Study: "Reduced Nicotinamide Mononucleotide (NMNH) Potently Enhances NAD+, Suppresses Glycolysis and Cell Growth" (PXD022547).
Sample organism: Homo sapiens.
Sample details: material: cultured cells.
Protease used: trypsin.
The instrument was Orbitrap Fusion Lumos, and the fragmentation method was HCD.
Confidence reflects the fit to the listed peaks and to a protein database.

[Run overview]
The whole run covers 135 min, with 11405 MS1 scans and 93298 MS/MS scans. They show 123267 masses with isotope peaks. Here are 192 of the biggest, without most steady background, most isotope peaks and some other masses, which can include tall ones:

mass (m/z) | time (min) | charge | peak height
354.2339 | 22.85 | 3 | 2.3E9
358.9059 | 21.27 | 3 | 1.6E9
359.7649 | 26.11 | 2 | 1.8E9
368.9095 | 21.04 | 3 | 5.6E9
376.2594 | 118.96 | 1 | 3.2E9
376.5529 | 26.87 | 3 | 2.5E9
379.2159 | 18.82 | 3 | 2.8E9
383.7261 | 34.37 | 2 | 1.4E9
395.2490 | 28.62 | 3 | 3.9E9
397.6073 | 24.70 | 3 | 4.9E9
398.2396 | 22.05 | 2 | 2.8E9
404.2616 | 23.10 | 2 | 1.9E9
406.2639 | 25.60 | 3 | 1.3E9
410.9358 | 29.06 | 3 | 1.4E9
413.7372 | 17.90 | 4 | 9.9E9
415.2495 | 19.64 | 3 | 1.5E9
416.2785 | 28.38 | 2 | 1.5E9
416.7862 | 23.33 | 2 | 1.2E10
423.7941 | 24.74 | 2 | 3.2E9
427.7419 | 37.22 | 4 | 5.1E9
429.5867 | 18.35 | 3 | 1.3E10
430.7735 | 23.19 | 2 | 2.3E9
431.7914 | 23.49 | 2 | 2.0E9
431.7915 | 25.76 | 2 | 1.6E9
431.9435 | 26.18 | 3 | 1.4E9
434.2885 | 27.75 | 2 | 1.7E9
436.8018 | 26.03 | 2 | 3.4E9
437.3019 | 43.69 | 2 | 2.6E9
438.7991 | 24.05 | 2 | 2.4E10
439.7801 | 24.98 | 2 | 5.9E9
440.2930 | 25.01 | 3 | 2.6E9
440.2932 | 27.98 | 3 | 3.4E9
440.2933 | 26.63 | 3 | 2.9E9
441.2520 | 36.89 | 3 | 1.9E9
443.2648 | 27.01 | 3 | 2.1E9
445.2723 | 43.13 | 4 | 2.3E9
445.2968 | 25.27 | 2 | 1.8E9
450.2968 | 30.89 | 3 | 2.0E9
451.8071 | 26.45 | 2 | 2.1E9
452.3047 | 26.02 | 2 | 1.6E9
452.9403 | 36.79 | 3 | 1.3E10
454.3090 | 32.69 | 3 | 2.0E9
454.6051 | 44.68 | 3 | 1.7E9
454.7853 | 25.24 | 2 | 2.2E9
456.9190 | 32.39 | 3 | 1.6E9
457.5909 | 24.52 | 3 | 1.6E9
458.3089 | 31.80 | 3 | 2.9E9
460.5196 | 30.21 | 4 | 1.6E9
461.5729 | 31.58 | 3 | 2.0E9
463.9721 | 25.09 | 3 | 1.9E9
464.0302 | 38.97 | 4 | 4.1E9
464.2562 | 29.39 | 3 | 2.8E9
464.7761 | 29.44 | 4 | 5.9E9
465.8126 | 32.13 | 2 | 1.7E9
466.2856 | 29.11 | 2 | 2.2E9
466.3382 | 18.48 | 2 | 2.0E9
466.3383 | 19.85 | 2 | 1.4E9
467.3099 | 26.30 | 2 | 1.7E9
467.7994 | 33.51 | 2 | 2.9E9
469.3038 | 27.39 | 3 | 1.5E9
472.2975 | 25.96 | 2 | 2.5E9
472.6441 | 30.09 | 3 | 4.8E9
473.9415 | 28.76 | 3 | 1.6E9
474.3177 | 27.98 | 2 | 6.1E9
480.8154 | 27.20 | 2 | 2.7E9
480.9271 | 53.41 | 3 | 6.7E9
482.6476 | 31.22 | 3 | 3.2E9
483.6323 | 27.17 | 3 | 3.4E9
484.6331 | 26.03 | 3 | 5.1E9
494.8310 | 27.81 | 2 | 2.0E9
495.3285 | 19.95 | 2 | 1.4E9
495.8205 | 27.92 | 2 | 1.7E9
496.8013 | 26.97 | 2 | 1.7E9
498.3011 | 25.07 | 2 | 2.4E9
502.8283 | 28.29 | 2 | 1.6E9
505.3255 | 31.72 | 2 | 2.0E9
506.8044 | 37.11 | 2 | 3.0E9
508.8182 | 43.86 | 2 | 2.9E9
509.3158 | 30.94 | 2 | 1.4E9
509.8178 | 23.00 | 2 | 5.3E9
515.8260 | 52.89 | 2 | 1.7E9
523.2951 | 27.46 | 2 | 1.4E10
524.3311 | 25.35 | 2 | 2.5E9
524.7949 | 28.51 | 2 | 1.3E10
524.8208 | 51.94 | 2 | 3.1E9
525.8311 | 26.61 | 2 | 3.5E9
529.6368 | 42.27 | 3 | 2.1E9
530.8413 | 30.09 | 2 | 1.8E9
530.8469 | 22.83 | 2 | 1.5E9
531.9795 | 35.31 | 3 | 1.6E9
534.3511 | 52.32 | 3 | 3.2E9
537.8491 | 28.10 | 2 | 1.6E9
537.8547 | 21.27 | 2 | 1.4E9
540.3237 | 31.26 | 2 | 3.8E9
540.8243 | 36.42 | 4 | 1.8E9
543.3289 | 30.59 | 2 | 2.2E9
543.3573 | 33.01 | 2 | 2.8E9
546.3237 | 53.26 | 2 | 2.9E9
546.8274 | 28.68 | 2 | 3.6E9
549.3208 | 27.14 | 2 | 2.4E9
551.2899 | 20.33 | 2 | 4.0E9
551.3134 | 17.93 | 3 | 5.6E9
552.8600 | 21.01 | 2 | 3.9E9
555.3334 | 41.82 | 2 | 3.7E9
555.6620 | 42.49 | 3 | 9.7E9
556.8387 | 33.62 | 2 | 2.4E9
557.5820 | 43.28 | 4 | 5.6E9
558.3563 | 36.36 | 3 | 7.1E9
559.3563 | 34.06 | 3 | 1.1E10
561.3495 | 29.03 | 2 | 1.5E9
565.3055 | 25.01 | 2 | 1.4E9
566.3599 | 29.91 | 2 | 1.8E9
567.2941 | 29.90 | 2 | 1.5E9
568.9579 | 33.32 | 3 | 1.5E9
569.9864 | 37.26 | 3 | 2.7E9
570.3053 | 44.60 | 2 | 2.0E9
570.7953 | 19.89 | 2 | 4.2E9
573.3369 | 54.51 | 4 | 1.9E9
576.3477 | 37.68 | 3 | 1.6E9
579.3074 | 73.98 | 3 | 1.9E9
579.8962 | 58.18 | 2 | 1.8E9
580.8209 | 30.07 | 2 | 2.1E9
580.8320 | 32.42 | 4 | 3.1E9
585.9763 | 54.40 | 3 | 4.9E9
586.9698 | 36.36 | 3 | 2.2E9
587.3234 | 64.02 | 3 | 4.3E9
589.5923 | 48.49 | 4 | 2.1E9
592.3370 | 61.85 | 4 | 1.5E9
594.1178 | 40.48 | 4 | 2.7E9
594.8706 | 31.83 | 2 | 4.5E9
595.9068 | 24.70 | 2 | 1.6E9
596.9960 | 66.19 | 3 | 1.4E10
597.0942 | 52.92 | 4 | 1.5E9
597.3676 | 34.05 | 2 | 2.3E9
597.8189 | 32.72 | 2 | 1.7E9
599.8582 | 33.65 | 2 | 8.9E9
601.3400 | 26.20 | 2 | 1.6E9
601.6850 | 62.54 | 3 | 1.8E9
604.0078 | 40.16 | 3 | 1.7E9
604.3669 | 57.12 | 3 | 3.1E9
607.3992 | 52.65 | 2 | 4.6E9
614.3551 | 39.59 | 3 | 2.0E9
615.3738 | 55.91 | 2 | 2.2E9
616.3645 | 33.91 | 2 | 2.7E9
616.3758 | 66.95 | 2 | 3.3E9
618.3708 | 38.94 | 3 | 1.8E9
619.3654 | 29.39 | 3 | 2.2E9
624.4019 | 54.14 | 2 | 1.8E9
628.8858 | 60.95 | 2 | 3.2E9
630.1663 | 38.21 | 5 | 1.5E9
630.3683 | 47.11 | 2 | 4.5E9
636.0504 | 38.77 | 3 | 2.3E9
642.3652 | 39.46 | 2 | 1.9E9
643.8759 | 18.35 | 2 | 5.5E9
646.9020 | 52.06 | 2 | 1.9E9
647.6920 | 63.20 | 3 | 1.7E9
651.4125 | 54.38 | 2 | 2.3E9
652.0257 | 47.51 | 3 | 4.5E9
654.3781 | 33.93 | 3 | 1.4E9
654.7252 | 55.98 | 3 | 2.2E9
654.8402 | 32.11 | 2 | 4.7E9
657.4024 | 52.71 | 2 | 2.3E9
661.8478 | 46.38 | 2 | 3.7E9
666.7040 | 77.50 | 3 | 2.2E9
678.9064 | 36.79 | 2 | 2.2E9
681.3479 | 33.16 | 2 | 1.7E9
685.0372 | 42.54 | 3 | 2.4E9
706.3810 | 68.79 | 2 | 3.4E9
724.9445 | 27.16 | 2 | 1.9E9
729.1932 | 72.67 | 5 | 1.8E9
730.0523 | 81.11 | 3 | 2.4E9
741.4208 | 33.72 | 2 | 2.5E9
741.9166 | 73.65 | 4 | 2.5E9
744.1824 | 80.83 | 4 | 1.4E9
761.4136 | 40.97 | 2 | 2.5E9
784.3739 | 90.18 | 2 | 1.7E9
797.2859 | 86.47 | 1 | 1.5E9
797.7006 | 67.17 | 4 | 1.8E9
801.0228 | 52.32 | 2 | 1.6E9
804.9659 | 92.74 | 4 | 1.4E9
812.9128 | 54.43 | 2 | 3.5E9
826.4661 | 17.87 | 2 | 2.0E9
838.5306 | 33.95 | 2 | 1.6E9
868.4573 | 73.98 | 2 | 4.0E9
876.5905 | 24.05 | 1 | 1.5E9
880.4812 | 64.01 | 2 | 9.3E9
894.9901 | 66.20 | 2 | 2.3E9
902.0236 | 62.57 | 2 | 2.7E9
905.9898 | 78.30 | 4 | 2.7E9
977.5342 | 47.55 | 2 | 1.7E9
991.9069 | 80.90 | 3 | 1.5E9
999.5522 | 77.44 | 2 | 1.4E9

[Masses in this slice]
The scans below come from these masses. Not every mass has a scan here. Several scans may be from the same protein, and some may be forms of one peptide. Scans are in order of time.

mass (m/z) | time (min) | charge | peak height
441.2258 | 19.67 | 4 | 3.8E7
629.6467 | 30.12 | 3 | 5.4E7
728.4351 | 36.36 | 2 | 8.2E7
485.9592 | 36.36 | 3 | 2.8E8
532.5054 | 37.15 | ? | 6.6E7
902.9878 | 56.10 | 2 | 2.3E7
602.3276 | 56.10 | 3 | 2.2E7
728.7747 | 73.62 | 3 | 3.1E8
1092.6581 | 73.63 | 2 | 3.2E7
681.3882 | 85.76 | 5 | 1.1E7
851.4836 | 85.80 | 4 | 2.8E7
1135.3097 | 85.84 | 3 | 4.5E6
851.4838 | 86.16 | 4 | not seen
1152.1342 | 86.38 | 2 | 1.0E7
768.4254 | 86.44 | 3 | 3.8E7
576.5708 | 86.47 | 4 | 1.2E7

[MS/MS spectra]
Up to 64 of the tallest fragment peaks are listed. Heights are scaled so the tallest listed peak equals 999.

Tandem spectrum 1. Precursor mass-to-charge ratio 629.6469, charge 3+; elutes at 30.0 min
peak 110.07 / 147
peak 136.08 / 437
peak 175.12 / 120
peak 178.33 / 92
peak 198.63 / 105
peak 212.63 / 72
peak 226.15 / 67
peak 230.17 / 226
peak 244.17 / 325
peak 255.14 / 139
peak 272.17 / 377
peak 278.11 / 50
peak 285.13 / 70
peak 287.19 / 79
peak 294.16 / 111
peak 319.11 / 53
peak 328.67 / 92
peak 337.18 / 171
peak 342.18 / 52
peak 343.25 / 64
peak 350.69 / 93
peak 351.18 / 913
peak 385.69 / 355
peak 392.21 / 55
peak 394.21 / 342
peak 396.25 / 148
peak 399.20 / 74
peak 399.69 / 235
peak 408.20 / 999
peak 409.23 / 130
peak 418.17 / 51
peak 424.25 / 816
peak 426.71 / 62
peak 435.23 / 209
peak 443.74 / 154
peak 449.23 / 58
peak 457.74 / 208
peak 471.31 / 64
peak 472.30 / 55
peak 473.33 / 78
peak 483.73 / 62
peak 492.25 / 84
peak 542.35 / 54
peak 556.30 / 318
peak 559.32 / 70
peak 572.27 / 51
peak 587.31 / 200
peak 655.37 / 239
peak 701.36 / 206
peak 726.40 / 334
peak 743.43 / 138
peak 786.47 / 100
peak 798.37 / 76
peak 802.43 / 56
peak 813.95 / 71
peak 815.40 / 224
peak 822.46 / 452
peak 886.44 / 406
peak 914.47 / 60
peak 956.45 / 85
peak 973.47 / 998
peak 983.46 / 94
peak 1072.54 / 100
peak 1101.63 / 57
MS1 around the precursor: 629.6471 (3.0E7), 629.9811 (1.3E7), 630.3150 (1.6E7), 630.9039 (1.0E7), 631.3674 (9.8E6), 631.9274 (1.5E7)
Annotated peaks:
m/z 175.12: y1 +R
m/z 272.17: y2 +P
m/z 409.23: y3 +H
m/z 556.30: y4 +F
m/z 655.37: y5 +V
m/z 726.40: y6 +A
m/z 886.44: y7 +C[Carbamidomethyl]
m/z 973.47: y8 +S
m/z 1072.54: y9 +V
m/z 287.19: b1 +[TMT6plex]-G
m/z 424.25: b2 +H
m/z 212.63: b2(2+)
m/z 587.31: b3 +Y
m/z 294.16: b3(2+)
m/z 701.36: b4 +N
m/z 351.18: b4(2+)
m/z 815.40: b5 +N
m/z 408.20: b5(2+)
m/z 914.47: b6 +V
m/z 457.74: b6(2+)
m/z 255.14: y2-17
m/z 392.21: y3-17
m/z 956.45: y8-17
m/z 342.18: b4-18(2+)
m/z 798.37: b5-17
m/z 399.20: b5-18(2+)
m/z 399.69: b5-17(2+)
m/z 449.23: b6-17(2+)
m/z 492.25: b7-18(2+)
m/z 572.27: b8-18(2+)
m/z 396.25: a2
m/z 559.32: a3
m/z 278.11: YN internal
m/z 285.13: FH internal
m/z 319.11: SC[Carbamidomethyl]A internal
m/z 418.17: VSC[Carbamidomethyl]A internal
m/z 110.07: imm. H
m/z 136.08: imm. Y
m/z 230.17: tag ion
Ranked matches:
1) [TMT6plex]-GHYNNVSC[Carbamidomethyl]AVFHPR (firm, 99%)
Source protein: Coatomer subunit alpha (COPA, P53621)

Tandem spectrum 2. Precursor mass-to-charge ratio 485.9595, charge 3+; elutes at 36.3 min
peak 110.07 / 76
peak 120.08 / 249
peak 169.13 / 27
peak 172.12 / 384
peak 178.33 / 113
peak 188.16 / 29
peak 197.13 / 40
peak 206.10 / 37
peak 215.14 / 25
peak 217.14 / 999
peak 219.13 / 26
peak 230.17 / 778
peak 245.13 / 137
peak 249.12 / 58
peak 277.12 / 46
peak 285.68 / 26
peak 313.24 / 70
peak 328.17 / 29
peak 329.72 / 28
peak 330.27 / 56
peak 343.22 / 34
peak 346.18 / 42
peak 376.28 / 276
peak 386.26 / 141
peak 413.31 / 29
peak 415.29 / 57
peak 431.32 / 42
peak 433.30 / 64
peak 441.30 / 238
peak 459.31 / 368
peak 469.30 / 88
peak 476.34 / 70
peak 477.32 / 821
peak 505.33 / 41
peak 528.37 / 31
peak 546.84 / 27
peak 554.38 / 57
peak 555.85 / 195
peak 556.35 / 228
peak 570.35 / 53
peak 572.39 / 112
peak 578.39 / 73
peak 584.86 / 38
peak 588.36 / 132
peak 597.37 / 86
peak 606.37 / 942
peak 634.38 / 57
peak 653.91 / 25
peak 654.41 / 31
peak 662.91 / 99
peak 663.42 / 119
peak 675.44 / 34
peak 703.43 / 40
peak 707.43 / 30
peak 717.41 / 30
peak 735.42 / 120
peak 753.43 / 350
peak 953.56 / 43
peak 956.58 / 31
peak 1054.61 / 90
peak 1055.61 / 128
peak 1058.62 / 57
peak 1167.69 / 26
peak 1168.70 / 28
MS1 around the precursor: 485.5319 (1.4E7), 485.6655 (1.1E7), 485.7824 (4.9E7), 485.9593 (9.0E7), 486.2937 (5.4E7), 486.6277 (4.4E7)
Annotated peaks:
m/z 376.28: y1 +K[TMT6plex]
m/z 477.32: y2 +T
m/z 606.37: y3 +E
m/z 753.43: y4 +F
m/z 555.85: y5(2+) +K[TMT6plex]
m/z 662.91: y7(2+) +LT
m/z 245.13: b2 +ML
m/z 346.18: b3 +T
m/z 703.43: b4 +K[TMT6plex]
m/z 459.31: y2-18
m/z 588.36: y3-18
m/z 735.42: y4-18
m/z 546.84: y5-18(2+)
m/z 597.37: y6-18(2+)
m/z 653.91: y7-18(2+)
m/z 654.41: y7-17(2+)
m/z 328.17: b3-18
m/z 343.22: b4-18(2+)
m/z 217.14: a2
m/z 675.44: a4
m/z 197.13: LT-18 internal
m/z 215.14: LT internal
m/z 249.12: FE-28 internal
m/z 277.12: FE internal
m/z 554.38: LTK[TMT6plex]-18 internal
m/z 572.39: LTK[TMT6plex] internal
m/z 634.38: K[TMT6plex]FE internal
m/z 120.08: imm. F
m/z 230.17: tag ion
m/z 556.35: y5(2+)+i
m/z 663.42: y7(2+)+i
Ranked matches:
1) MLTK[TMT6plex]FETK[TMT6plex] (firm, 99%)
Source protein: Coatomer subunit alpha (COPA, P53621)

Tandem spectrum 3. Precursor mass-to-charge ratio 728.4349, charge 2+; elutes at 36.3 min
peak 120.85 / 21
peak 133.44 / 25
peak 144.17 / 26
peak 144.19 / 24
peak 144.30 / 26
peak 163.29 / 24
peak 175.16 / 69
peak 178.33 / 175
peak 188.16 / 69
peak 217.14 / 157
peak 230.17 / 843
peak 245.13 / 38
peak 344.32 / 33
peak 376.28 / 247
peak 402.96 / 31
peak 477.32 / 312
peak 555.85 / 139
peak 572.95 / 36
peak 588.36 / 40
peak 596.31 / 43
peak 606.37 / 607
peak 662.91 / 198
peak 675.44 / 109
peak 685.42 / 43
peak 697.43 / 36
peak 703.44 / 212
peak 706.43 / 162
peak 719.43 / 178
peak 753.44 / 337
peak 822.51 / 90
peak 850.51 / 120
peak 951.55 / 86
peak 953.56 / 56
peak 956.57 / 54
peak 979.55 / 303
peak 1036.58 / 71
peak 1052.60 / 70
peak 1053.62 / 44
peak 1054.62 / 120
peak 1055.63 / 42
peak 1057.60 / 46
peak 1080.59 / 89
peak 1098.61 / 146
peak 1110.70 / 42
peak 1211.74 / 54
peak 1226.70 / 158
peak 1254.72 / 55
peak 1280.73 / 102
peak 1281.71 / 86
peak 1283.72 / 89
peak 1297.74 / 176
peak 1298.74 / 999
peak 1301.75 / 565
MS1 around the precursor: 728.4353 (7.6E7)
The same neutral mass as scan 2, in a different charge state and at about the same time. Recurring here: that scan's b2, b4, y1, y2, y3, y4, y5(2+) and y7(2+).
Annotated peaks:
m/z 376.28: y1 +K[TMT6plex]
m/z 477.32: y2 +T
m/z 606.37: y3 +E
m/z 753.44: y4 +F
m/z 1110.70: y5 +K[TMT6plex]
m/z 555.85: y5(2+)
m/z 1211.74: y6 +T
m/z 662.91: y7(2+) +L
m/z 245.13: b2 +ML
m/z 703.44: b4 +TK[TMT6plex]
m/z 850.51: b5 +F
m/z 979.55: b6 +E
m/z 1080.59: b7 +T
m/z 588.36: y3-18
m/z 685.42: b4-18
m/z 217.14: a2
m/z 675.44: a4
m/z 822.51: a5
m/z 951.55: a6
m/z 1052.60: a7
m/z 719.43: prec-18(2+)
m/z 230.17: tag ion
Ranked matches:
1) MLTK[TMT6plex]FETK[TMT6plex] (firm, 99%)
Source protein: Coatomer subunit alpha (COPA, P53621)

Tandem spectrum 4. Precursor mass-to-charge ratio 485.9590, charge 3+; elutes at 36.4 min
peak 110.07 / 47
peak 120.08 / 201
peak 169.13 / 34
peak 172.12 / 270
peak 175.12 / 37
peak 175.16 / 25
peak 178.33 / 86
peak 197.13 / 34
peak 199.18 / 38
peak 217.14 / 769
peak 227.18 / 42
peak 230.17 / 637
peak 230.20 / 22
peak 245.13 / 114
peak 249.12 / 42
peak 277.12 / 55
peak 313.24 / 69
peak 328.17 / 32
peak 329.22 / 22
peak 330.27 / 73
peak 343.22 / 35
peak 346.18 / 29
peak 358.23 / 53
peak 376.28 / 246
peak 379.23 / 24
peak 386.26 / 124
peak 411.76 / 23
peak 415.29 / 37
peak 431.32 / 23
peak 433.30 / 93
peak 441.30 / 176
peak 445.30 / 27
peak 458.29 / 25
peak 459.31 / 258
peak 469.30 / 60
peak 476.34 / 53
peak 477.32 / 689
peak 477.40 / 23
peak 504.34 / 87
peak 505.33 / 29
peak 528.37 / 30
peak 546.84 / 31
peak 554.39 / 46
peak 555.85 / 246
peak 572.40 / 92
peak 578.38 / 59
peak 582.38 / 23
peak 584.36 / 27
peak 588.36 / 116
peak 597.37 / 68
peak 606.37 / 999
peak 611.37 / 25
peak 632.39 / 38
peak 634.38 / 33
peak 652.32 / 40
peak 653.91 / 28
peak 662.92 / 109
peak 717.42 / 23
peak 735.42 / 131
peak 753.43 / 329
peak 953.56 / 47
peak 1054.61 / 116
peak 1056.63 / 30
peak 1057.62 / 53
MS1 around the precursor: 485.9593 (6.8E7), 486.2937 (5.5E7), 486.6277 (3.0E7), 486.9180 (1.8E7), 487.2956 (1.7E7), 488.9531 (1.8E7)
The same neutral mass as scan 3, in a different charge state and at about the same time. Shared peaks include scan 3's b2, y1, y2, y3, y4, y5(2+) and y7(2+).
Annotated peaks:
m/z 376.28: y1 +K[TMT6plex]
m/z 477.32: y2 +T
m/z 606.37: y3 +E
m/z 753.43: y4 +F
m/z 555.85: y5(2+) +K[TMT6plex]
m/z 662.92: y7(2+) +LT
m/z 245.13: b2 +ML
m/z 346.18: b3 +T
m/z 459.31: y2-18
m/z 588.36: y3-18
m/z 735.42: y4-18
m/z 546.84: y5-18(2+)
m/z 597.37: y6-18(2+)
m/z 653.91: y7-18(2+)
m/z 328.17: b3-18
m/z 343.22: b4-18(2+)
m/z 217.14: a2
m/z 249.12: FE-28 internal
m/z 277.12: FE internal
m/z 505.33: K[TMT6plex]F internal
m/z 554.39: LTK[TMT6plex]-18 internal
m/z 572.40: LTK[TMT6plex] internal
m/z 634.38: K[TMT6plex]FE internal
m/z 120.08: imm. F
m/z 230.17: tag ion
Ranked matches:
1) MLTK[TMT6plex]FETK[TMT6plex] (firm, 99%)
Source protein: Coatomer subunit alpha (COPA, P53621)

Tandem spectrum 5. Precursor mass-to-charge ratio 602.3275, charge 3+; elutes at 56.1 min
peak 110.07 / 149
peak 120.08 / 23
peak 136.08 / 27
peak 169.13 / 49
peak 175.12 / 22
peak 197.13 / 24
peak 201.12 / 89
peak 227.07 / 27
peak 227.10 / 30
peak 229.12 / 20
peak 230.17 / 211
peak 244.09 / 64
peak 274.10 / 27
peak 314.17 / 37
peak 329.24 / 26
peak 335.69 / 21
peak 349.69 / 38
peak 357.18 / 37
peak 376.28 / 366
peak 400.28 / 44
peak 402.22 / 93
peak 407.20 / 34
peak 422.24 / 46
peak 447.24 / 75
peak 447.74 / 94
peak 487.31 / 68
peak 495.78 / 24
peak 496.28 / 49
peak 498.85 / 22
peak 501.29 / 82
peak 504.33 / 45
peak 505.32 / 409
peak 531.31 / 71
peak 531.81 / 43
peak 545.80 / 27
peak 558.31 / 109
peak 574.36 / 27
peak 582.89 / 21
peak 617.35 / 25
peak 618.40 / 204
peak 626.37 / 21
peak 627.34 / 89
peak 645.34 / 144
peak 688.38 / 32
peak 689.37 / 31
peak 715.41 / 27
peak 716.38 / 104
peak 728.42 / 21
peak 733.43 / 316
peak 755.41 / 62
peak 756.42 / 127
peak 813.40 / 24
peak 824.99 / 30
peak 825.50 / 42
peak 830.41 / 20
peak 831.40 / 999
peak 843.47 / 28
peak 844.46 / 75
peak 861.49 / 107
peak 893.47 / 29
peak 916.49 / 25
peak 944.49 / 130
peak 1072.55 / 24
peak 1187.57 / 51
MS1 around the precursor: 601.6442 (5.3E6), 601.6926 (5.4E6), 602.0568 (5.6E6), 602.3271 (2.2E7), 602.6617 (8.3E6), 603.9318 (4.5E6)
Annotated peaks:
m/z 376.28: y1 +K[TMT6plex]
m/z 505.32: y2 +E
m/z 618.40: y3 +L
m/z 733.43: y4 +D
m/z 861.49: y5 +Q
m/z 402.22: b2 +[TMT6plex]-GD
m/z 501.29: b3 +V
m/z 558.31: b4 +G
m/z 645.34: b5 +S
m/z 716.38: b6 +A
m/z 831.40: b7 +D
m/z 944.49: b8 +I
m/z 1072.55: b9 +Q
m/z 1187.57: b10 +D
m/z 487.31: y2-18
m/z 715.41: y4-18
m/z 844.46: y5-17
m/z 422.24: y5-18(2+)
m/z 813.40: b7-18
m/z 688.38: a6
m/z 916.49: a8
m/z 201.12: DI-28 internal
m/z 229.12: DI internal
m/z 244.09: QD internal
m/z 274.10: SAD internal
m/z 357.18: DIQ internal
m/z 230.17: tag ion
Ranked matches:
1) [TMT6plex]-GDVGSADIQDLEK[TMT6plex] (firm, 99%)
Source protein: Signal recognition particle receptor subunit beta (SRPRB, Q9Y5M8)

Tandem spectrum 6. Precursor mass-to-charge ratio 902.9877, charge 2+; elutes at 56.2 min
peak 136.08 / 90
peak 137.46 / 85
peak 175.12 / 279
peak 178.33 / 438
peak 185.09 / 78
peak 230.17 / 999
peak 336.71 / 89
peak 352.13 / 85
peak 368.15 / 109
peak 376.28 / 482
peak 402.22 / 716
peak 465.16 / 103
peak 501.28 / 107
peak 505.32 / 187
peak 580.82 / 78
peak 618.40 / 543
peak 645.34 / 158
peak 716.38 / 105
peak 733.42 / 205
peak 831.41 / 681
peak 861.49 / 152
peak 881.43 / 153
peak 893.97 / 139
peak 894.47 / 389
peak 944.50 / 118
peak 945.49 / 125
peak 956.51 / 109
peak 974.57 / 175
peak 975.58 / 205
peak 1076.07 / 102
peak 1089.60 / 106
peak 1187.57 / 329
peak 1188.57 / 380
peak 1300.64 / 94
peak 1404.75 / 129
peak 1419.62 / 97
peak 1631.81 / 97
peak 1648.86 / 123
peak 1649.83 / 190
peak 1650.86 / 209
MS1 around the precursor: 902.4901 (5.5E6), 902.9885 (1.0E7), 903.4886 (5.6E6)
Same neutral mass as scan 5, in a different charge state and at about the same time. Recurring here: that scan's b6, b7, b10, y1, y2, y3, y4 and y5.
Annotated peaks:
m/z 376.28: y1 +K[TMT6plex]
m/z 505.32: y2 +E
m/z 618.40: y3 +L
m/z 733.42: y4 +D
m/z 861.49: y5 +Q
m/z 974.57: y6 +I
m/z 1089.60: y7 +D
m/z 580.82: y8(2+) +A
m/z 402.22: b2 +[TMT6plex]-GD
m/z 501.28: b3 +V
m/z 645.34: b5 +GS
m/z 716.38: b6 +A
m/z 831.41: b7 +D
m/z 1187.57: b10 +IQD
m/z 893.97: prec-18(2+)
m/z 894.47: prec-17(2+)
m/z 230.17: tag ion
m/z 1188.57: b10+i
Ranked matches:
1) [TMT6plex]-GDVGSADIQDLEK[TMT6plex] (firm, 99%)
Source protein: Signal recognition particle receptor subunit beta (SRPRB, Q9Y5M8)

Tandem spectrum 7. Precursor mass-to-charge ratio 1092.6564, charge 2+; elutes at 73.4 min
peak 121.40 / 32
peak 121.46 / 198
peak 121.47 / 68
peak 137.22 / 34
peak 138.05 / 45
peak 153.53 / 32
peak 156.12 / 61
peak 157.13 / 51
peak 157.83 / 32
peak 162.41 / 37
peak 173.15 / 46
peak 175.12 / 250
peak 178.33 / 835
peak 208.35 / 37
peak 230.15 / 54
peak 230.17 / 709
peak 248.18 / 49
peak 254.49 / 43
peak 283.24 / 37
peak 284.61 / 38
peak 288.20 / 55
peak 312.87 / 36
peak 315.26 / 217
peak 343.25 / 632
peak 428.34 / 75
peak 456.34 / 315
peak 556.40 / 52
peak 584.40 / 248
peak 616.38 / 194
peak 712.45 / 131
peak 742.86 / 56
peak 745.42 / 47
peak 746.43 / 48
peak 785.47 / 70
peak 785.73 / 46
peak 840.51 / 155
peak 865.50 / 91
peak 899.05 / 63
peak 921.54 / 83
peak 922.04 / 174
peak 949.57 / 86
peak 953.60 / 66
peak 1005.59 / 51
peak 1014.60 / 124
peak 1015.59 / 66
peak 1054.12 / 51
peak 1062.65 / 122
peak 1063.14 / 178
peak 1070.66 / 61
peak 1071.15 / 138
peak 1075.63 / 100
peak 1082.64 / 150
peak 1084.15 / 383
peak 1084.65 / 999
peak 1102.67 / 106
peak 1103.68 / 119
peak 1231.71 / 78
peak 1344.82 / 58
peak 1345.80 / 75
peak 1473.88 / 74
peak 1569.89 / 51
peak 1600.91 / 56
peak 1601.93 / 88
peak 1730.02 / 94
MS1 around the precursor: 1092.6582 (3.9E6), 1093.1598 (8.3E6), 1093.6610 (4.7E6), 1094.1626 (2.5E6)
Annotated peaks:
m/z 175.12: y1 +R
m/z 288.20: y2 +L
m/z 616.38: y5 +LNT
m/z 745.42: y6 +E
m/z 1102.67: y7 +K[TMT6plex]
m/z 1231.71: y8 +E
m/z 1344.82: y9 +L
m/z 1600.91: y11 +QQ
m/z 921.54: y13(2+) +IQ
m/z 343.25: b1 +[TMT6plex]-L
m/z 456.34: b2 +I
m/z 584.40: b3 +Q
m/z 712.45: b4 +Q
m/z 840.51: b5 +Q
m/z 953.60: b6 +L
m/z 1082.64: b7 +E
m/z 1005.59: b13(2+)
m/z 315.26: a1
m/z 428.34: a2
m/z 556.40: a3
m/z 1084.15: prec-17(2+)
m/z 230.17: tag ion
m/z 922.04: y13(2+)+i
m/z 1103.68: y7+i
Ranked matches:
1) [TMT6plex]-LIQQQLEK[TMT6plex]ELNTLR (firm, 99%)
Source protein: Signal recognition particle receptor subunit beta (SRPRB, Q9Y5M8)

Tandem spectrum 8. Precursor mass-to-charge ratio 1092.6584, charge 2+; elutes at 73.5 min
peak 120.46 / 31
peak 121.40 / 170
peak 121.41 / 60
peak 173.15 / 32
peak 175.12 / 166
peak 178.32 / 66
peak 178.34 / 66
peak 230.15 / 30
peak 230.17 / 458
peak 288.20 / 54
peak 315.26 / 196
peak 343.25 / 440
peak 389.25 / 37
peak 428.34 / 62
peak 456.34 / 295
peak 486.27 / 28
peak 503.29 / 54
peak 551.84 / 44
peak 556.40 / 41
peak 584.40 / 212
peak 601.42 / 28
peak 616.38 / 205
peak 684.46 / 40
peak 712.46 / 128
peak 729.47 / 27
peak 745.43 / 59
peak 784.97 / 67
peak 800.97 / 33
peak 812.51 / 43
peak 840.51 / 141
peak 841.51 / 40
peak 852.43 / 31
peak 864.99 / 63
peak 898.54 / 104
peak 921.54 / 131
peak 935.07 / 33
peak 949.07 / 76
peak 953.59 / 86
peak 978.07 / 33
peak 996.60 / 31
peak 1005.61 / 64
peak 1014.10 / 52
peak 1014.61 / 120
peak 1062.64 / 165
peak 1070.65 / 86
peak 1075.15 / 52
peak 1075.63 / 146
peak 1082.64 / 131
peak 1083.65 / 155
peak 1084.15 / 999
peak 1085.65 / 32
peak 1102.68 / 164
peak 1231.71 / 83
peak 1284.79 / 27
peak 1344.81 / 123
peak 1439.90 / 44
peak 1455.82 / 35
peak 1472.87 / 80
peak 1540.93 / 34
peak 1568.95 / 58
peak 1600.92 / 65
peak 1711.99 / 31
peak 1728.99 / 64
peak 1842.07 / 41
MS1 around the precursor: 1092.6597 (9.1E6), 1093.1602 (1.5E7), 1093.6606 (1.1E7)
Same precursor as scan 7 and at about the same time. Shared peaks include scan 7's y2, y5, y6, y7, y8, y9, y11 and y13(2+).
Annotated peaks:
m/z 175.12: y1 +R
m/z 288.20: y2 +L
m/z 389.25: y3 +T
m/z 503.29: y4 +N
m/z 616.38: y5 +L
m/z 745.43: y6 +E
m/z 1102.68: y7 +K[TMT6plex]
m/z 551.84: y7(2+)
m/z 1231.71: y8 +E
m/z 1344.81: y9 +L
m/z 1472.87: y10 +Q
m/z 1600.92: y11 +Q
m/z 800.97: y11(2+)
m/z 1728.99: y12 +Q
m/z 864.99: y12(2+)
m/z 1842.07: y13 +I
m/z 921.54: y13(2+)
m/z 343.25: b1 +[TMT6plex]-L
m/z 456.34: b2 +I
m/z 584.40: b3 +Q
m/z 712.46: b4 +Q
m/z 840.51: b5 +Q
m/z 953.59: b6 +L
m/z 1082.64: b7 +E
m/z 1439.90: b8 +K[TMT6plex]
m/z 1568.95: b9 +E
m/z 784.97: b9(2+)
m/z 841.51: b10(2+) +L
m/z 898.54: b11(2+) +N
m/z 949.07: b12(2+) +T
m/z 1005.61: b13(2+) +L
m/z 486.27: y4-17
m/z 1085.65: y7-17
m/z 1455.82: y10-17
m/z 996.60: b13-18(2+)
m/z 315.26: a1
m/z 428.34: a2
m/z 556.40: a3
m/z 684.46: a4
m/z 812.51: a5
m/z 1083.65: prec-18(2+)
m/z 1084.15: prec-17(2+)
m/z 230.17: tag ion
Ranked matches:
1) [TMT6plex]-LIQQQLEK[TMT6plex]ELNTLR (firm, 99%)
Source protein: Signal recognition particle receptor subunit beta (SRPRB, Q9Y5M8)

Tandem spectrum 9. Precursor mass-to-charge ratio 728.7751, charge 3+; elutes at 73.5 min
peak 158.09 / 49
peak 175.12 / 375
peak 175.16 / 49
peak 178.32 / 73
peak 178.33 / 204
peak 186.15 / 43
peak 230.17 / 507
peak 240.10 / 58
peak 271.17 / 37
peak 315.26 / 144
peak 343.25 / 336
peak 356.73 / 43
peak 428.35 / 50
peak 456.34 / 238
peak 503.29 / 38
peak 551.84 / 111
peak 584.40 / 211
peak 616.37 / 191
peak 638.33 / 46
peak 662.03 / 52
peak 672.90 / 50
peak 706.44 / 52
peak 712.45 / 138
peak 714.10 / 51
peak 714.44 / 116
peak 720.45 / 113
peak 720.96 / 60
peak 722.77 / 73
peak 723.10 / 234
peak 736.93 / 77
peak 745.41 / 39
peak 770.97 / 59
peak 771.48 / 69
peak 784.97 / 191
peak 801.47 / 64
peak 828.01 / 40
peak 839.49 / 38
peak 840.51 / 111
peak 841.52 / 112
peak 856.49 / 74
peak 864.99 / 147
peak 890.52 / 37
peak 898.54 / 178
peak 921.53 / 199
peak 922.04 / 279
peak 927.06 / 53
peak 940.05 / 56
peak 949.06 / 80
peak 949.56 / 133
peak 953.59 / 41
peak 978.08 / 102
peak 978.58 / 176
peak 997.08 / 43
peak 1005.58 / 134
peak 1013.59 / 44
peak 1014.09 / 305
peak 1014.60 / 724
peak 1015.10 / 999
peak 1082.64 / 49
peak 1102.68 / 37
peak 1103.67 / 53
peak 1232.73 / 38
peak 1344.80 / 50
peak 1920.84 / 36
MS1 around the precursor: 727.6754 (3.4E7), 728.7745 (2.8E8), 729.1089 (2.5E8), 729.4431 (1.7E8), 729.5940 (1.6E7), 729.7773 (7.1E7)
The same neutral mass as scan 8, at another charge and at about the same time. Shared peaks include scan 8's y4, y5, y6, y7, y7(2+), y9, y12(2+) and y13(2+).
Annotated peaks:
m/z 175.12: y1 +R
m/z 503.29: y4 +NTL
m/z 616.37: y5 +L
m/z 745.41: y6 +E
m/z 1102.68: y7 +K[TMT6plex]
m/z 551.84: y7(2+)
m/z 1344.80: y9 +LE
m/z 672.90: y9(2+)
m/z 736.93: y10(2+) +Q
m/z 864.99: y12(2+) +QQ
m/z 921.53: y13(2+) +I
m/z 343.25: b1 +[TMT6plex]-L
m/z 456.34: b2 +I
m/z 584.40: b3 +Q
m/z 712.45: b4 +Q
m/z 840.51: b5 +Q
m/z 953.59: b6 +L
m/z 1082.64: b7 +E
m/z 720.45: b8(2+) +K[TMT6plex]
m/z 784.97: b9(2+) +E
m/z 841.52: b10(2+) +L
m/z 898.54: b11(2+) +N
m/z 949.06: b12(2+) +T
m/z 158.09: y1-17
m/z 271.17: y2-17
m/z 856.49: y12-17(2+)
m/z 940.05: b12-18(2+)
m/z 997.08: b13-17(2+)
m/z 315.26: a1
m/z 428.35: a2
m/z 722.77: prec-18(3+)
m/z 723.10: prec-17(3+)
m/z 714.44: K[TMT6plex]ELN internal
m/z 230.17: tag ion
m/z 922.04: y13(2+)+i
m/z 949.56: b12(2+)+i
Ranked matches:
1) [TMT6plex]-LIQQQLEK[TMT6plex]ELNTLR (firm, 99%)
Source protein: Signal recognition particle receptor subunit beta (SRPRB, Q9Y5M8)

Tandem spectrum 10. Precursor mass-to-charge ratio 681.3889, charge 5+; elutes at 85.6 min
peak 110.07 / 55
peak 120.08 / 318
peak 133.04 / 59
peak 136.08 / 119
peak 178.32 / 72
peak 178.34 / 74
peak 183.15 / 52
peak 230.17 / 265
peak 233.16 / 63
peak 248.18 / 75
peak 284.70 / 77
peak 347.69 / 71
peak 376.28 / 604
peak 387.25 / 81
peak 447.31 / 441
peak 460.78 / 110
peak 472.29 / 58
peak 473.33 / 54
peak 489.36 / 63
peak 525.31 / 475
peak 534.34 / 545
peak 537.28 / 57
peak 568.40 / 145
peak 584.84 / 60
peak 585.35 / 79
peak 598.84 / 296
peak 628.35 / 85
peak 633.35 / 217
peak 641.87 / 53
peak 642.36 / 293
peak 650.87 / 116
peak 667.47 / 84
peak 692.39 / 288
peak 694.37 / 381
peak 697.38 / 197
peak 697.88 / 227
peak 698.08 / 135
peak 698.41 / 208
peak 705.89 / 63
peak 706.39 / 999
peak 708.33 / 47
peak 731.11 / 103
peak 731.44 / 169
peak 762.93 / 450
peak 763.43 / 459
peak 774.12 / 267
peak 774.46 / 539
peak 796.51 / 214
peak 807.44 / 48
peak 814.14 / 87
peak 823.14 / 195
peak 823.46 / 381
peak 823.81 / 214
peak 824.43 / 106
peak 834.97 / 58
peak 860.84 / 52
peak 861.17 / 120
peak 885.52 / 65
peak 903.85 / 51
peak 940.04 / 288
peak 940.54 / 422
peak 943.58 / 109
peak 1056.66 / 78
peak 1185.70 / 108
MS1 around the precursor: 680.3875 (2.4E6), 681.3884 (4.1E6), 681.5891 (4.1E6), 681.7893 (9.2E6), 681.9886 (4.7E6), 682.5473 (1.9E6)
Annotated peaks:
m/z 376.28: y1 +K[TMT6plex]
m/z 447.31: y2 +A
m/z 534.34: y3 +S
m/z 694.37: y4 +C[Carbamidomethyl]
m/z 347.69: y4(2+)
m/z 834.97: y10(2+)
m/z 940.04: y12(2+) +PL
m/z 387.25: b3(2+) +[TMT6plex]-GK[TMT6plex]E
m/z 460.78: b4(2+) +F
m/z 525.31: b5(2+) +E
m/z 598.84: b6(2+) +F
m/z 642.36: b7(2+) +S
m/z 706.39: b8(2+) +Q
m/z 762.93: b9(2+) +L
m/z 698.08: b12(3+) +PLK[TMT6plex]
m/z 731.11: b13(3+) +V
m/z 774.12: b14(3+) +E
m/z 823.14: b15(3+) +F
m/z 860.84: b16(3+) +L
m/z 903.85: b17(3+) +E
m/z 633.35: b7-18(2+)
m/z 697.38: b8-18(2+)
m/z 568.40: PLK[TMT6plex] internal
m/z 667.47: PLK[TMT6plex]V internal
m/z 796.51: PLK[TMT6plex]VE internal
m/z 943.58: PLK[TMT6plex]VEF internal
m/z 120.08: imm. F
m/z 133.04: imm. C(cam)
m/z 230.17: tag ion
m/z 697.88: b8-18(2+)+i
m/z 698.41: b12(3+)+i
m/z 731.44: b13(3+)+i
m/z 763.43: b9(2+)+i
m/z 774.46: b14(3+)+i
m/z 861.17: b16(3+)+i
m/z 940.54: y12(2+)+i
Ranked matches:
1) [TMT6plex]-GK[TMT6plex]EFEFSQLPLK[TMT6plex]VEFLEC[Carbamidomethyl]SAK[TMT6plex] (firm, 99%)
Source protein: Signal recognition particle receptor subunit beta (SRPRB, Q9Y5M8)

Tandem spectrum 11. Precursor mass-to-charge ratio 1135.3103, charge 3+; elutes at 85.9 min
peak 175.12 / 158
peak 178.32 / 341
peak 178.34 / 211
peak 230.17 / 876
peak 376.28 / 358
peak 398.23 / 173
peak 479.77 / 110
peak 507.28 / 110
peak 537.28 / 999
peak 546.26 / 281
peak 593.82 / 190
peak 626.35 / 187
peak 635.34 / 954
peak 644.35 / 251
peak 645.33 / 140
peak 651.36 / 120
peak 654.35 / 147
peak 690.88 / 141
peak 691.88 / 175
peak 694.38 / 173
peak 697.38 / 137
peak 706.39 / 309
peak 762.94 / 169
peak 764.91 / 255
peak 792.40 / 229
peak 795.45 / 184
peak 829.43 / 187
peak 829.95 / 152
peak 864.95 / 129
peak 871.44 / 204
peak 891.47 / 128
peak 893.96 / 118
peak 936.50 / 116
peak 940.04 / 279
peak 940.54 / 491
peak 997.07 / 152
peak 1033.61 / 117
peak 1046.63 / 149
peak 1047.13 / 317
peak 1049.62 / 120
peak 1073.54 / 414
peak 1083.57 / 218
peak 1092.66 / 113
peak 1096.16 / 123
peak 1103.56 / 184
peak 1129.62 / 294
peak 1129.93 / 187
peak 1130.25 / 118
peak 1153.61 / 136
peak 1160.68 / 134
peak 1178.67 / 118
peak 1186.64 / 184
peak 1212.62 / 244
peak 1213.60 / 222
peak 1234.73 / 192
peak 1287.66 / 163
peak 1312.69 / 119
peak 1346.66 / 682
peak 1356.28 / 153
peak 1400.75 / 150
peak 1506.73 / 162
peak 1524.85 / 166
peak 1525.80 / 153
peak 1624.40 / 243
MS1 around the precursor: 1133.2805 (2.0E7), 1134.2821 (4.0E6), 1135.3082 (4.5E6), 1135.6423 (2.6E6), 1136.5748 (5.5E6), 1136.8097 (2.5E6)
Annotated peaks:
m/z 376.28: y1 +K[TMT6plex]
m/z 694.38: y4 +C[Carbamidomethyl]SA
m/z 936.50: y6 +LE
m/z 1083.57: y7 +F
m/z 1212.62: y8 +E
m/z 940.04: y12(2+)
m/z 706.39: b8(2+)
m/z 1524.85: b9 +L
m/z 1046.63: b12(2+) +PLK[TMT6plex]
m/z 1096.16: b13(2+) +V
m/z 1160.68: b14(2+) +E
m/z 1178.67: b6-18
m/z 697.38: b8-18(2+)
m/z 230.17: tag ion
m/z 940.54: y12(2+)+i
m/z 1047.13: b12(2+)+i
Ranked matches:
1) [TMT6plex]-GK[TMT6plex]EFEFSQLPLK[TMT6plex]VEFLEC[Carbamidomethyl]SAK[TMT6plex] via the M+1 peak (good, 90%)
Source protein: Signal recognition particle receptor subunit beta (SRPRB, Q9Y5M8)

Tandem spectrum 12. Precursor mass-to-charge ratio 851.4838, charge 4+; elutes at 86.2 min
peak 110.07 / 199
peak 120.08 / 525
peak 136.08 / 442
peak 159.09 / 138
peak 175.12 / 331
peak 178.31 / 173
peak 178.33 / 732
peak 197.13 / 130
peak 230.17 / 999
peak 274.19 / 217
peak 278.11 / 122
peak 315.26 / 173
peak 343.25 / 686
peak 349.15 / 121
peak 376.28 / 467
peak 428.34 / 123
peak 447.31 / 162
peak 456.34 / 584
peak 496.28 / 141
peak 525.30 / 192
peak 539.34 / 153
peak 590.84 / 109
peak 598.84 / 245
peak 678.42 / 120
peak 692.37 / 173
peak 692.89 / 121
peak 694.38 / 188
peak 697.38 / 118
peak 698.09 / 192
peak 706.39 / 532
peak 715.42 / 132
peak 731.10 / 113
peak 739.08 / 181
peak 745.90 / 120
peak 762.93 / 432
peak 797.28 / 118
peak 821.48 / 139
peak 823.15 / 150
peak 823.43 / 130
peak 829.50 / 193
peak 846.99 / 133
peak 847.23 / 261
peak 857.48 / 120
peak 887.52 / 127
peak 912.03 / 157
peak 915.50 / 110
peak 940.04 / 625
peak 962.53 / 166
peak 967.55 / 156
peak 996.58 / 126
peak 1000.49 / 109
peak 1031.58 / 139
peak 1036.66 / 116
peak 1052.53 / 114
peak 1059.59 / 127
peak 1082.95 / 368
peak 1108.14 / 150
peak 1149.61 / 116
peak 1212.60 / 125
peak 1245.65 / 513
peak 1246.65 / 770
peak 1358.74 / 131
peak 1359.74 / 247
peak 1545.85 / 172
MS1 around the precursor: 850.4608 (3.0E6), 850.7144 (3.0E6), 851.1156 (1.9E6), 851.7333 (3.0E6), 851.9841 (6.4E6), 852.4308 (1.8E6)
Same neutral mass as scan 10, at another charge. Recurring here: that scan's b9(2+), b12(3+), b13(3+), b15(3+), y1, y2, y4 and y12(2+).
Annotated peaks:
m/z 376.28: y1 +K[TMT6plex]
m/z 447.31: y2 +A
m/z 694.38: y4 +C[Carbamidomethyl]S
m/z 823.43: y5 +E
m/z 1212.60: y8 +EFL
m/z 940.04: y12(2+)
m/z 996.58: y13(2+) +L
m/z 525.30: b5(2+)
m/z 598.84: b6(2+) +F
m/z 706.39: b8(2+) +SQ
m/z 762.93: b9(2+) +L
m/z 698.09: b12(3+) +PLK[TMT6plex]
m/z 731.10: b13(3+) +V
m/z 823.15: b15(3+) +EF
m/z 1031.58: b5-18
m/z 697.38: b8-18(2+)
m/z 846.99: prec-18(4+)
m/z 847.23: prec-17(4+)
m/z 120.08: imm. F
m/z 230.17: tag ion
Ranked matches:
1) [TMT6plex]-GK[TMT6plex]EFEFSQLPLK[TMT6plex]VEFLEC[Carbamidomethyl]SAK[TMT6plex] (firm, 99%)
Source protein: Signal recognition particle receptor subunit beta (SRPRB, Q9Y5M8)

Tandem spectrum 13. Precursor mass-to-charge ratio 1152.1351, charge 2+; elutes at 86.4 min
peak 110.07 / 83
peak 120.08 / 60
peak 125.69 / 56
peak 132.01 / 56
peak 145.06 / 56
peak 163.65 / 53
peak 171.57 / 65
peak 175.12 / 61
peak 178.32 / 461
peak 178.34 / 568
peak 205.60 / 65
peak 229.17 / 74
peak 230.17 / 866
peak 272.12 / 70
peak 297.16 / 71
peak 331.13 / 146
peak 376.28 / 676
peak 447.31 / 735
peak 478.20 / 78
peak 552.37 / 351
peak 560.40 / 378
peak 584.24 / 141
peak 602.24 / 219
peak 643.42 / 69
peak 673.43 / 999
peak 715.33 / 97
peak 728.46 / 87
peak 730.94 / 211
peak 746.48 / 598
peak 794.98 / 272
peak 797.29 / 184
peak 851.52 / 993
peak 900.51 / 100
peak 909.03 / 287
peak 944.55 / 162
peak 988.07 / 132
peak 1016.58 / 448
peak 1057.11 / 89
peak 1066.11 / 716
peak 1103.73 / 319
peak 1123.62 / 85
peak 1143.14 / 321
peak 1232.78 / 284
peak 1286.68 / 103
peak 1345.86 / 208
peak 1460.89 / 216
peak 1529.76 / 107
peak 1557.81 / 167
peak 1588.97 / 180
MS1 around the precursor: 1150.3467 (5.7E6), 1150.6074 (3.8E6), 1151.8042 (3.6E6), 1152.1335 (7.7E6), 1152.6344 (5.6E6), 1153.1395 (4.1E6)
Annotated peaks:
m/z 376.28: y1 +K[TMT6plex]
m/z 447.31: y2 +A
m/z 560.40: y3 +L
m/z 746.48: y4 +W
m/z 1103.73: y5 +K[TMT6plex]
m/z 1232.78: y6 +E
m/z 1345.86: y7 +L
m/z 1460.89: y8 +D
m/z 730.94: y8(2+)
m/z 794.98: y9(2+) +Q
m/z 851.52: y10(2+) +I
m/z 909.03: y11(2+) +D
m/z 944.55: y12(2+) +A
m/z 988.07: y13(2+) +S
m/z 1016.58: y14(2+) +G
m/z 1066.11: y15(2+) +V
m/z 1123.62: y16(2+) +D
m/z 272.12: b3 +GDV
m/z 602.24: b7
m/z 715.33: b8 +I
m/z 1557.81: b13
m/z 728.46: y4-18
m/z 900.51: y11-17(2+)
m/z 1057.11: y15-18(2+)
m/z 584.24: b7-18
m/z 145.06: a2
m/z 1143.14: prec-18(2+)
m/z 331.13: GSAD internal
m/z 230.17: tag ion
Ranked matches:
1) GDVGSADIQDLEK[TMT6plex]WLAK[TMT6plex] (firm, 99%)
Source protein: Signal recognition particle receptor subunit beta (SRPRB, Q9Y5M8)

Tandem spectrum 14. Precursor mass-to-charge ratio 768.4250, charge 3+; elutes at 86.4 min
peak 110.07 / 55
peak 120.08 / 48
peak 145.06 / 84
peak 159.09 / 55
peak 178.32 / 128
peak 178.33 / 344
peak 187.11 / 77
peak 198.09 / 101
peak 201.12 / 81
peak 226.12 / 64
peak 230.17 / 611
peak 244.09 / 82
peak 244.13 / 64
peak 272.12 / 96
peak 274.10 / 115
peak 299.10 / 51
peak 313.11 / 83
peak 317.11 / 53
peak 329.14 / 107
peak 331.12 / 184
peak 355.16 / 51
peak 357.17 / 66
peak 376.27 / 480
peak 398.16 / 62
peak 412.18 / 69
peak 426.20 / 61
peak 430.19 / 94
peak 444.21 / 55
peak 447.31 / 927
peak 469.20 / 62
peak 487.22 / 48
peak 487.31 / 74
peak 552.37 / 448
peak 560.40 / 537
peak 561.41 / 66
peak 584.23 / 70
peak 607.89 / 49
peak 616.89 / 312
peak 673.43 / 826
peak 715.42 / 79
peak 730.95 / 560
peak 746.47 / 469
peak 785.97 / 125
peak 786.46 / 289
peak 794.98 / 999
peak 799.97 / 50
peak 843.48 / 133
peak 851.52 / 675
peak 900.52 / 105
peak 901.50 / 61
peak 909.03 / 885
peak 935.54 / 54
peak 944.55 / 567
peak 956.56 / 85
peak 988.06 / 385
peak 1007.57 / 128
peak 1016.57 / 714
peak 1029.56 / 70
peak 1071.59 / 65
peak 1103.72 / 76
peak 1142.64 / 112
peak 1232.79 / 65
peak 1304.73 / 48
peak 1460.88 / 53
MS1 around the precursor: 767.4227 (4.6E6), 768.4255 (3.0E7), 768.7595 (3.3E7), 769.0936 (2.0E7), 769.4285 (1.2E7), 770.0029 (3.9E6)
Same neutral mass as scan 13, in a different charge state and at about the same time. Shared peaks include scan 13's y8, y8(2+), y9(2+), y10(2+), y11(2+), y12(2+), y13(2+) and y14(2+).
Annotated peaks:
m/z 376.27: y1 +K[TMT6plex]
m/z 447.31: y2 +A
m/z 560.40: y3 +L
m/z 746.47: y4 +W
m/z 1103.72: y5 +K[TMT6plex]
m/z 552.37: y5(2+)
m/z 616.89: y6(2+) +E
m/z 673.43: y7(2+) +L
m/z 1460.88: y8 +D
m/z 730.95: y8(2+)
m/z 794.98: y9(2+) +Q
m/z 851.52: y10(2+) +I
m/z 909.03: y11(2+) +D
m/z 944.55: y12(2+) +A
m/z 988.06: y13(2+) +S
m/z 1016.57: y14(2+) +G
m/z 272.12: b3 +GDV
m/z 329.14: b4 +G
m/z 487.22: b6 +SA
m/z 607.89: y6-18(2+)
m/z 785.97: y9-18(2+)
m/z 786.46: y9-17(2+)
m/z 900.52: y11-17(2+)
m/z 935.54: y12-18(2+)
m/z 1007.57: y14-18(2+)
m/z 398.16: b5-18
m/z 469.20: b6-18
m/z 584.23: b7-18
m/z 145.06: a2
m/z 244.13: a3
m/z 244.09: QD internal
m/z 274.10: SAD internal
m/z 331.12: GSAD internal
m/z 357.17: DIQ internal
m/z 487.31: EK[TMT6plex] internal
m/z 715.42: DLEK[TMT6plex] internal
m/z 159.09: imm. W
m/z 230.17: tag ion
Ranked matches:
1) GDVGSADIQDLEK[TMT6plex]WLAK[TMT6plex] (firm, 99%)
Source protein: Signal recognition particle receptor subunit beta (SRPRB, Q9Y5M8)

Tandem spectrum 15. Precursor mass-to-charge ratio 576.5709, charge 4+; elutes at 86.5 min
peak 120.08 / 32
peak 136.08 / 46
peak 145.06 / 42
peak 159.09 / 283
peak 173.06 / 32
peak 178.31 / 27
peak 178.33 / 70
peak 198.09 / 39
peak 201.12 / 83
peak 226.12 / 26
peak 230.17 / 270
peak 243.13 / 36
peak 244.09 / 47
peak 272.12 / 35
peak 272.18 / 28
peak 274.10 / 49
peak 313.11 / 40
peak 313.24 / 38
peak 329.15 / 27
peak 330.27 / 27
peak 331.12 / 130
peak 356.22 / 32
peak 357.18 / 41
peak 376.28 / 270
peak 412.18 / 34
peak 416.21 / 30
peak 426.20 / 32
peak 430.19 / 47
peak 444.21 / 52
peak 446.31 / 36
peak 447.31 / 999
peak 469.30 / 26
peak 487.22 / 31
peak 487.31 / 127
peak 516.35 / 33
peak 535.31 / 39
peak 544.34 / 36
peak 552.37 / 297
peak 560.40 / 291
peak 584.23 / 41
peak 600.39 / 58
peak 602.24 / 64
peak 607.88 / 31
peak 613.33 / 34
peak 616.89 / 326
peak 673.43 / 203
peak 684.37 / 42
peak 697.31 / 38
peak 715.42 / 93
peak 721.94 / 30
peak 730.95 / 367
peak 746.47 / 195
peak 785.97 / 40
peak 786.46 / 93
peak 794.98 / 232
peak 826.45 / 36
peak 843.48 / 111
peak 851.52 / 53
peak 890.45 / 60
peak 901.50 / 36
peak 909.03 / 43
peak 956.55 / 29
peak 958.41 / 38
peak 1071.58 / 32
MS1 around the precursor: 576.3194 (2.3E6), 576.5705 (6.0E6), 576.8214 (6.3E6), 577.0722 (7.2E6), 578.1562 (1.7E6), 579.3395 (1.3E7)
Same neutral mass as scan 13, in a different charge state and at about the same time. Shared peaks include that scan's y1, y2, y3, y4, y8(2+), y9(2+), y10(2+) and y11(2+).
Annotated peaks:
m/z 376.28: y1 +K[TMT6plex]
m/z 447.31: y2 +A
m/z 560.40: y3 +L
m/z 746.47: y4 +W
m/z 552.37: y5(2+) +K[TMT6plex]
m/z 616.89: y6(2+) +E
m/z 673.43: y7(2+) +L
m/z 730.95: y8(2+) +D
m/z 794.98: y9(2+) +Q
m/z 851.52: y10(2+) +I
m/z 909.03: y11(2+) +D
m/z 173.06: b2 +GD
m/z 272.12: b3 +V
m/z 329.15: b4 +G
m/z 487.22: b6 +SA
m/z 602.24: b7 +D
m/z 958.41: b10 +IQD
m/z 607.88: y6-18(2+)
m/z 721.94: y8-18(2+)
m/z 785.97: y9-18(2+)
m/z 786.46: y9-17(2+)
m/z 584.23: b7-18
m/z 697.31: b8-18
m/z 145.06: a2
m/z 243.13: LE internal
m/z 244.09: QD internal
m/z 274.10: SAD internal
m/z 331.12: GSAD internal
m/z 357.18: DIQ internal
m/z 469.30: EK[TMT6plex]-18 internal
m/z 487.31: EK[TMT6plex] internal
m/z 516.35: K[TMT6plex]W-28 internal
m/z 544.34: K[TMT6plex]W internal
m/z 600.39: LEK[TMT6plex] internal
m/z 715.42: DLEK[TMT6plex] internal
m/z 159.09: imm. W
m/z 230.17: tag ion
Ranked matches:
1) GDVGSADIQDLEK[TMT6plex]WLAK[TMT6plex] (firm, 99%)
Source protein: Signal recognition particle receptor subunit beta (SRPRB, Q9Y5M8)

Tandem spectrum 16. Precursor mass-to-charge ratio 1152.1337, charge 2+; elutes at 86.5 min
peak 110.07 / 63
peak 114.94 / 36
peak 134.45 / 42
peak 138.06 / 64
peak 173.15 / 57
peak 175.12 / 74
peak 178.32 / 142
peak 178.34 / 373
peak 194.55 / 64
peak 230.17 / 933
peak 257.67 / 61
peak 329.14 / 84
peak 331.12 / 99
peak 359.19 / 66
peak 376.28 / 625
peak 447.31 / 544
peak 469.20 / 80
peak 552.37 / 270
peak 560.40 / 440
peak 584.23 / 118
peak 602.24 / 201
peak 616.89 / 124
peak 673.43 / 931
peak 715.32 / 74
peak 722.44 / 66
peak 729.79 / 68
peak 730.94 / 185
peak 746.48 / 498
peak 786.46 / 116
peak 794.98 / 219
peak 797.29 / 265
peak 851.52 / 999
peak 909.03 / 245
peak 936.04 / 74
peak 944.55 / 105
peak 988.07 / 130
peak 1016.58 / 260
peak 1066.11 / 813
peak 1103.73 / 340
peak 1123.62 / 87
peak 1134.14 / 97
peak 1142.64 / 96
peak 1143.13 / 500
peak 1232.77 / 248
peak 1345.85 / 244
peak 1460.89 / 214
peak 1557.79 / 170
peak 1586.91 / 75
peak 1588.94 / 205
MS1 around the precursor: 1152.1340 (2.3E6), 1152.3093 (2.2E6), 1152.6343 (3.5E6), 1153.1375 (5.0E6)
The same neutral mass as scan 14, at another charge and at about the same time. The peaks in common include that scan's y8, y8(2+), y9(2+), y10(2+), y11(2+), y12(2+), y13(2+) and y14(2+).
Annotated peaks:
m/z 376.28: y1 +K[TMT6plex]
m/z 447.31: y2 +A
m/z 560.40: y3 +L
m/z 746.48: y4 +W
m/z 1103.73: y5 +K[TMT6plex]
m/z 1232.77: y6 +E
m/z 1345.85: y7 +L
m/z 1460.89: y8 +D
m/z 730.94: y8(2+)
m/z 1588.94: y9 +Q
m/z 794.98: y9(2+)
m/z 851.52: y10(2+) +I
m/z 909.03: y11(2+) +D
m/z 944.55: y12(2+) +A
m/z 988.07: y13(2+) +S
m/z 1016.58: y14(2+) +G
m/z 1066.11: y15(2+) +V
m/z 1123.62: y16(2+) +D
m/z 329.14: b4
m/z 602.24: b7 +SAD
m/z 715.32: b8 +I
m/z 1557.79: b13
m/z 722.44: y8-17(2+)
m/z 786.46: y9-17(2+)
m/z 936.04: y12-17(2+)
m/z 469.20: b6-18
m/z 584.23: b7-18
m/z 1143.13: prec-18(2+)
m/z 331.12: GSAD internal
m/z 230.17: tag ion
Ranked matches:
1) GDVGSADIQDLEK[TMT6plex]WLAK[TMT6plex] (firm, 99%)
Source protein: Signal recognition particle receptor subunit beta (SRPRB, Q9Y5M8)

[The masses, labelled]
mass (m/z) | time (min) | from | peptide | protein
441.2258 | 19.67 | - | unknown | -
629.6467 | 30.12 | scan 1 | [TMT6plex]-GHYNNVSC[Carbamidomethyl]AVFHPR | COPA
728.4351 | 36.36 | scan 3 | MLTK[TMT6plex]FETK[TMT6plex] | COPA
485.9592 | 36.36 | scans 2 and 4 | MLTK[TMT6plex]FETK[TMT6plex] | COPA
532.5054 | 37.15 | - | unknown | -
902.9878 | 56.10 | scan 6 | [TMT6plex]-GDVGSADIQDLEK[TMT6plex] | SRPRB
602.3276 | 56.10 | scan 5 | [TMT6plex]-GDVGSADIQDLEK[TMT6plex] | SRPRB
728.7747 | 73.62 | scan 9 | [TMT6plex]-LIQQQLEK[TMT6plex]ELNTLR | SRPRB
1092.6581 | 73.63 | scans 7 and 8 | [TMT6plex]-LIQQQLEK[TMT6plex]ELNTLR | SRPRB
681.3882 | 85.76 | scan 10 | [TMT6plex]-GK[TMT6plex]EFEFSQLPLK[TMT6plex]VEFLEC[Carbamidomethyl]SAK[TMT6plex] | SRPRB
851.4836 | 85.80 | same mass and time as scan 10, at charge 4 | [TMT6plex]-GK[TMT6plex]EFEFSQLPLK[TMT6plex]VEFLEC[Carbamidomethyl]SAK[TMT6plex] | SRPRB
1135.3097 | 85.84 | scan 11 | [TMT6plex]-GK[TMT6plex]EFEFSQLPLK[TMT6plex]VEFLEC[Carbamidomethyl]SAK[TMT6plex] via the M+1 peak | SRPRB
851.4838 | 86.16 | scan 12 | [TMT6plex]-GK[TMT6plex]EFEFSQLPLK[TMT6plex]VEFLEC[Carbamidomethyl]SAK[TMT6plex] | SRPRB
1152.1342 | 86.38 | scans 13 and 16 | GDVGSADIQDLEK[TMT6plex]WLAK[TMT6plex] | SRPRB
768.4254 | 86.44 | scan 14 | GDVGSADIQDLEK[TMT6plex]WLAK[TMT6plex] | SRPRB
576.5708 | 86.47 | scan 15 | GDVGSADIQDLEK[TMT6plex]WLAK[TMT6plex] | SRPRB

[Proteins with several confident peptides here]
- Scans 1, 2, 3 and 4: 2 peptides of Coatomer subunit alpha (COPA, P53621). These scans cover residues 1-8 and 247-260 of its 1224 residues.
- Scans 5, 6, 7, 8, 9, 10, 11, 12, 13, 14, 15 and 16: 4 peptides of Signal recognition particle receptor subunit beta (SRPRB, Q9Y5M8). These scans cover residues 192-205, 229-249 and 253-269 of its 271 residues.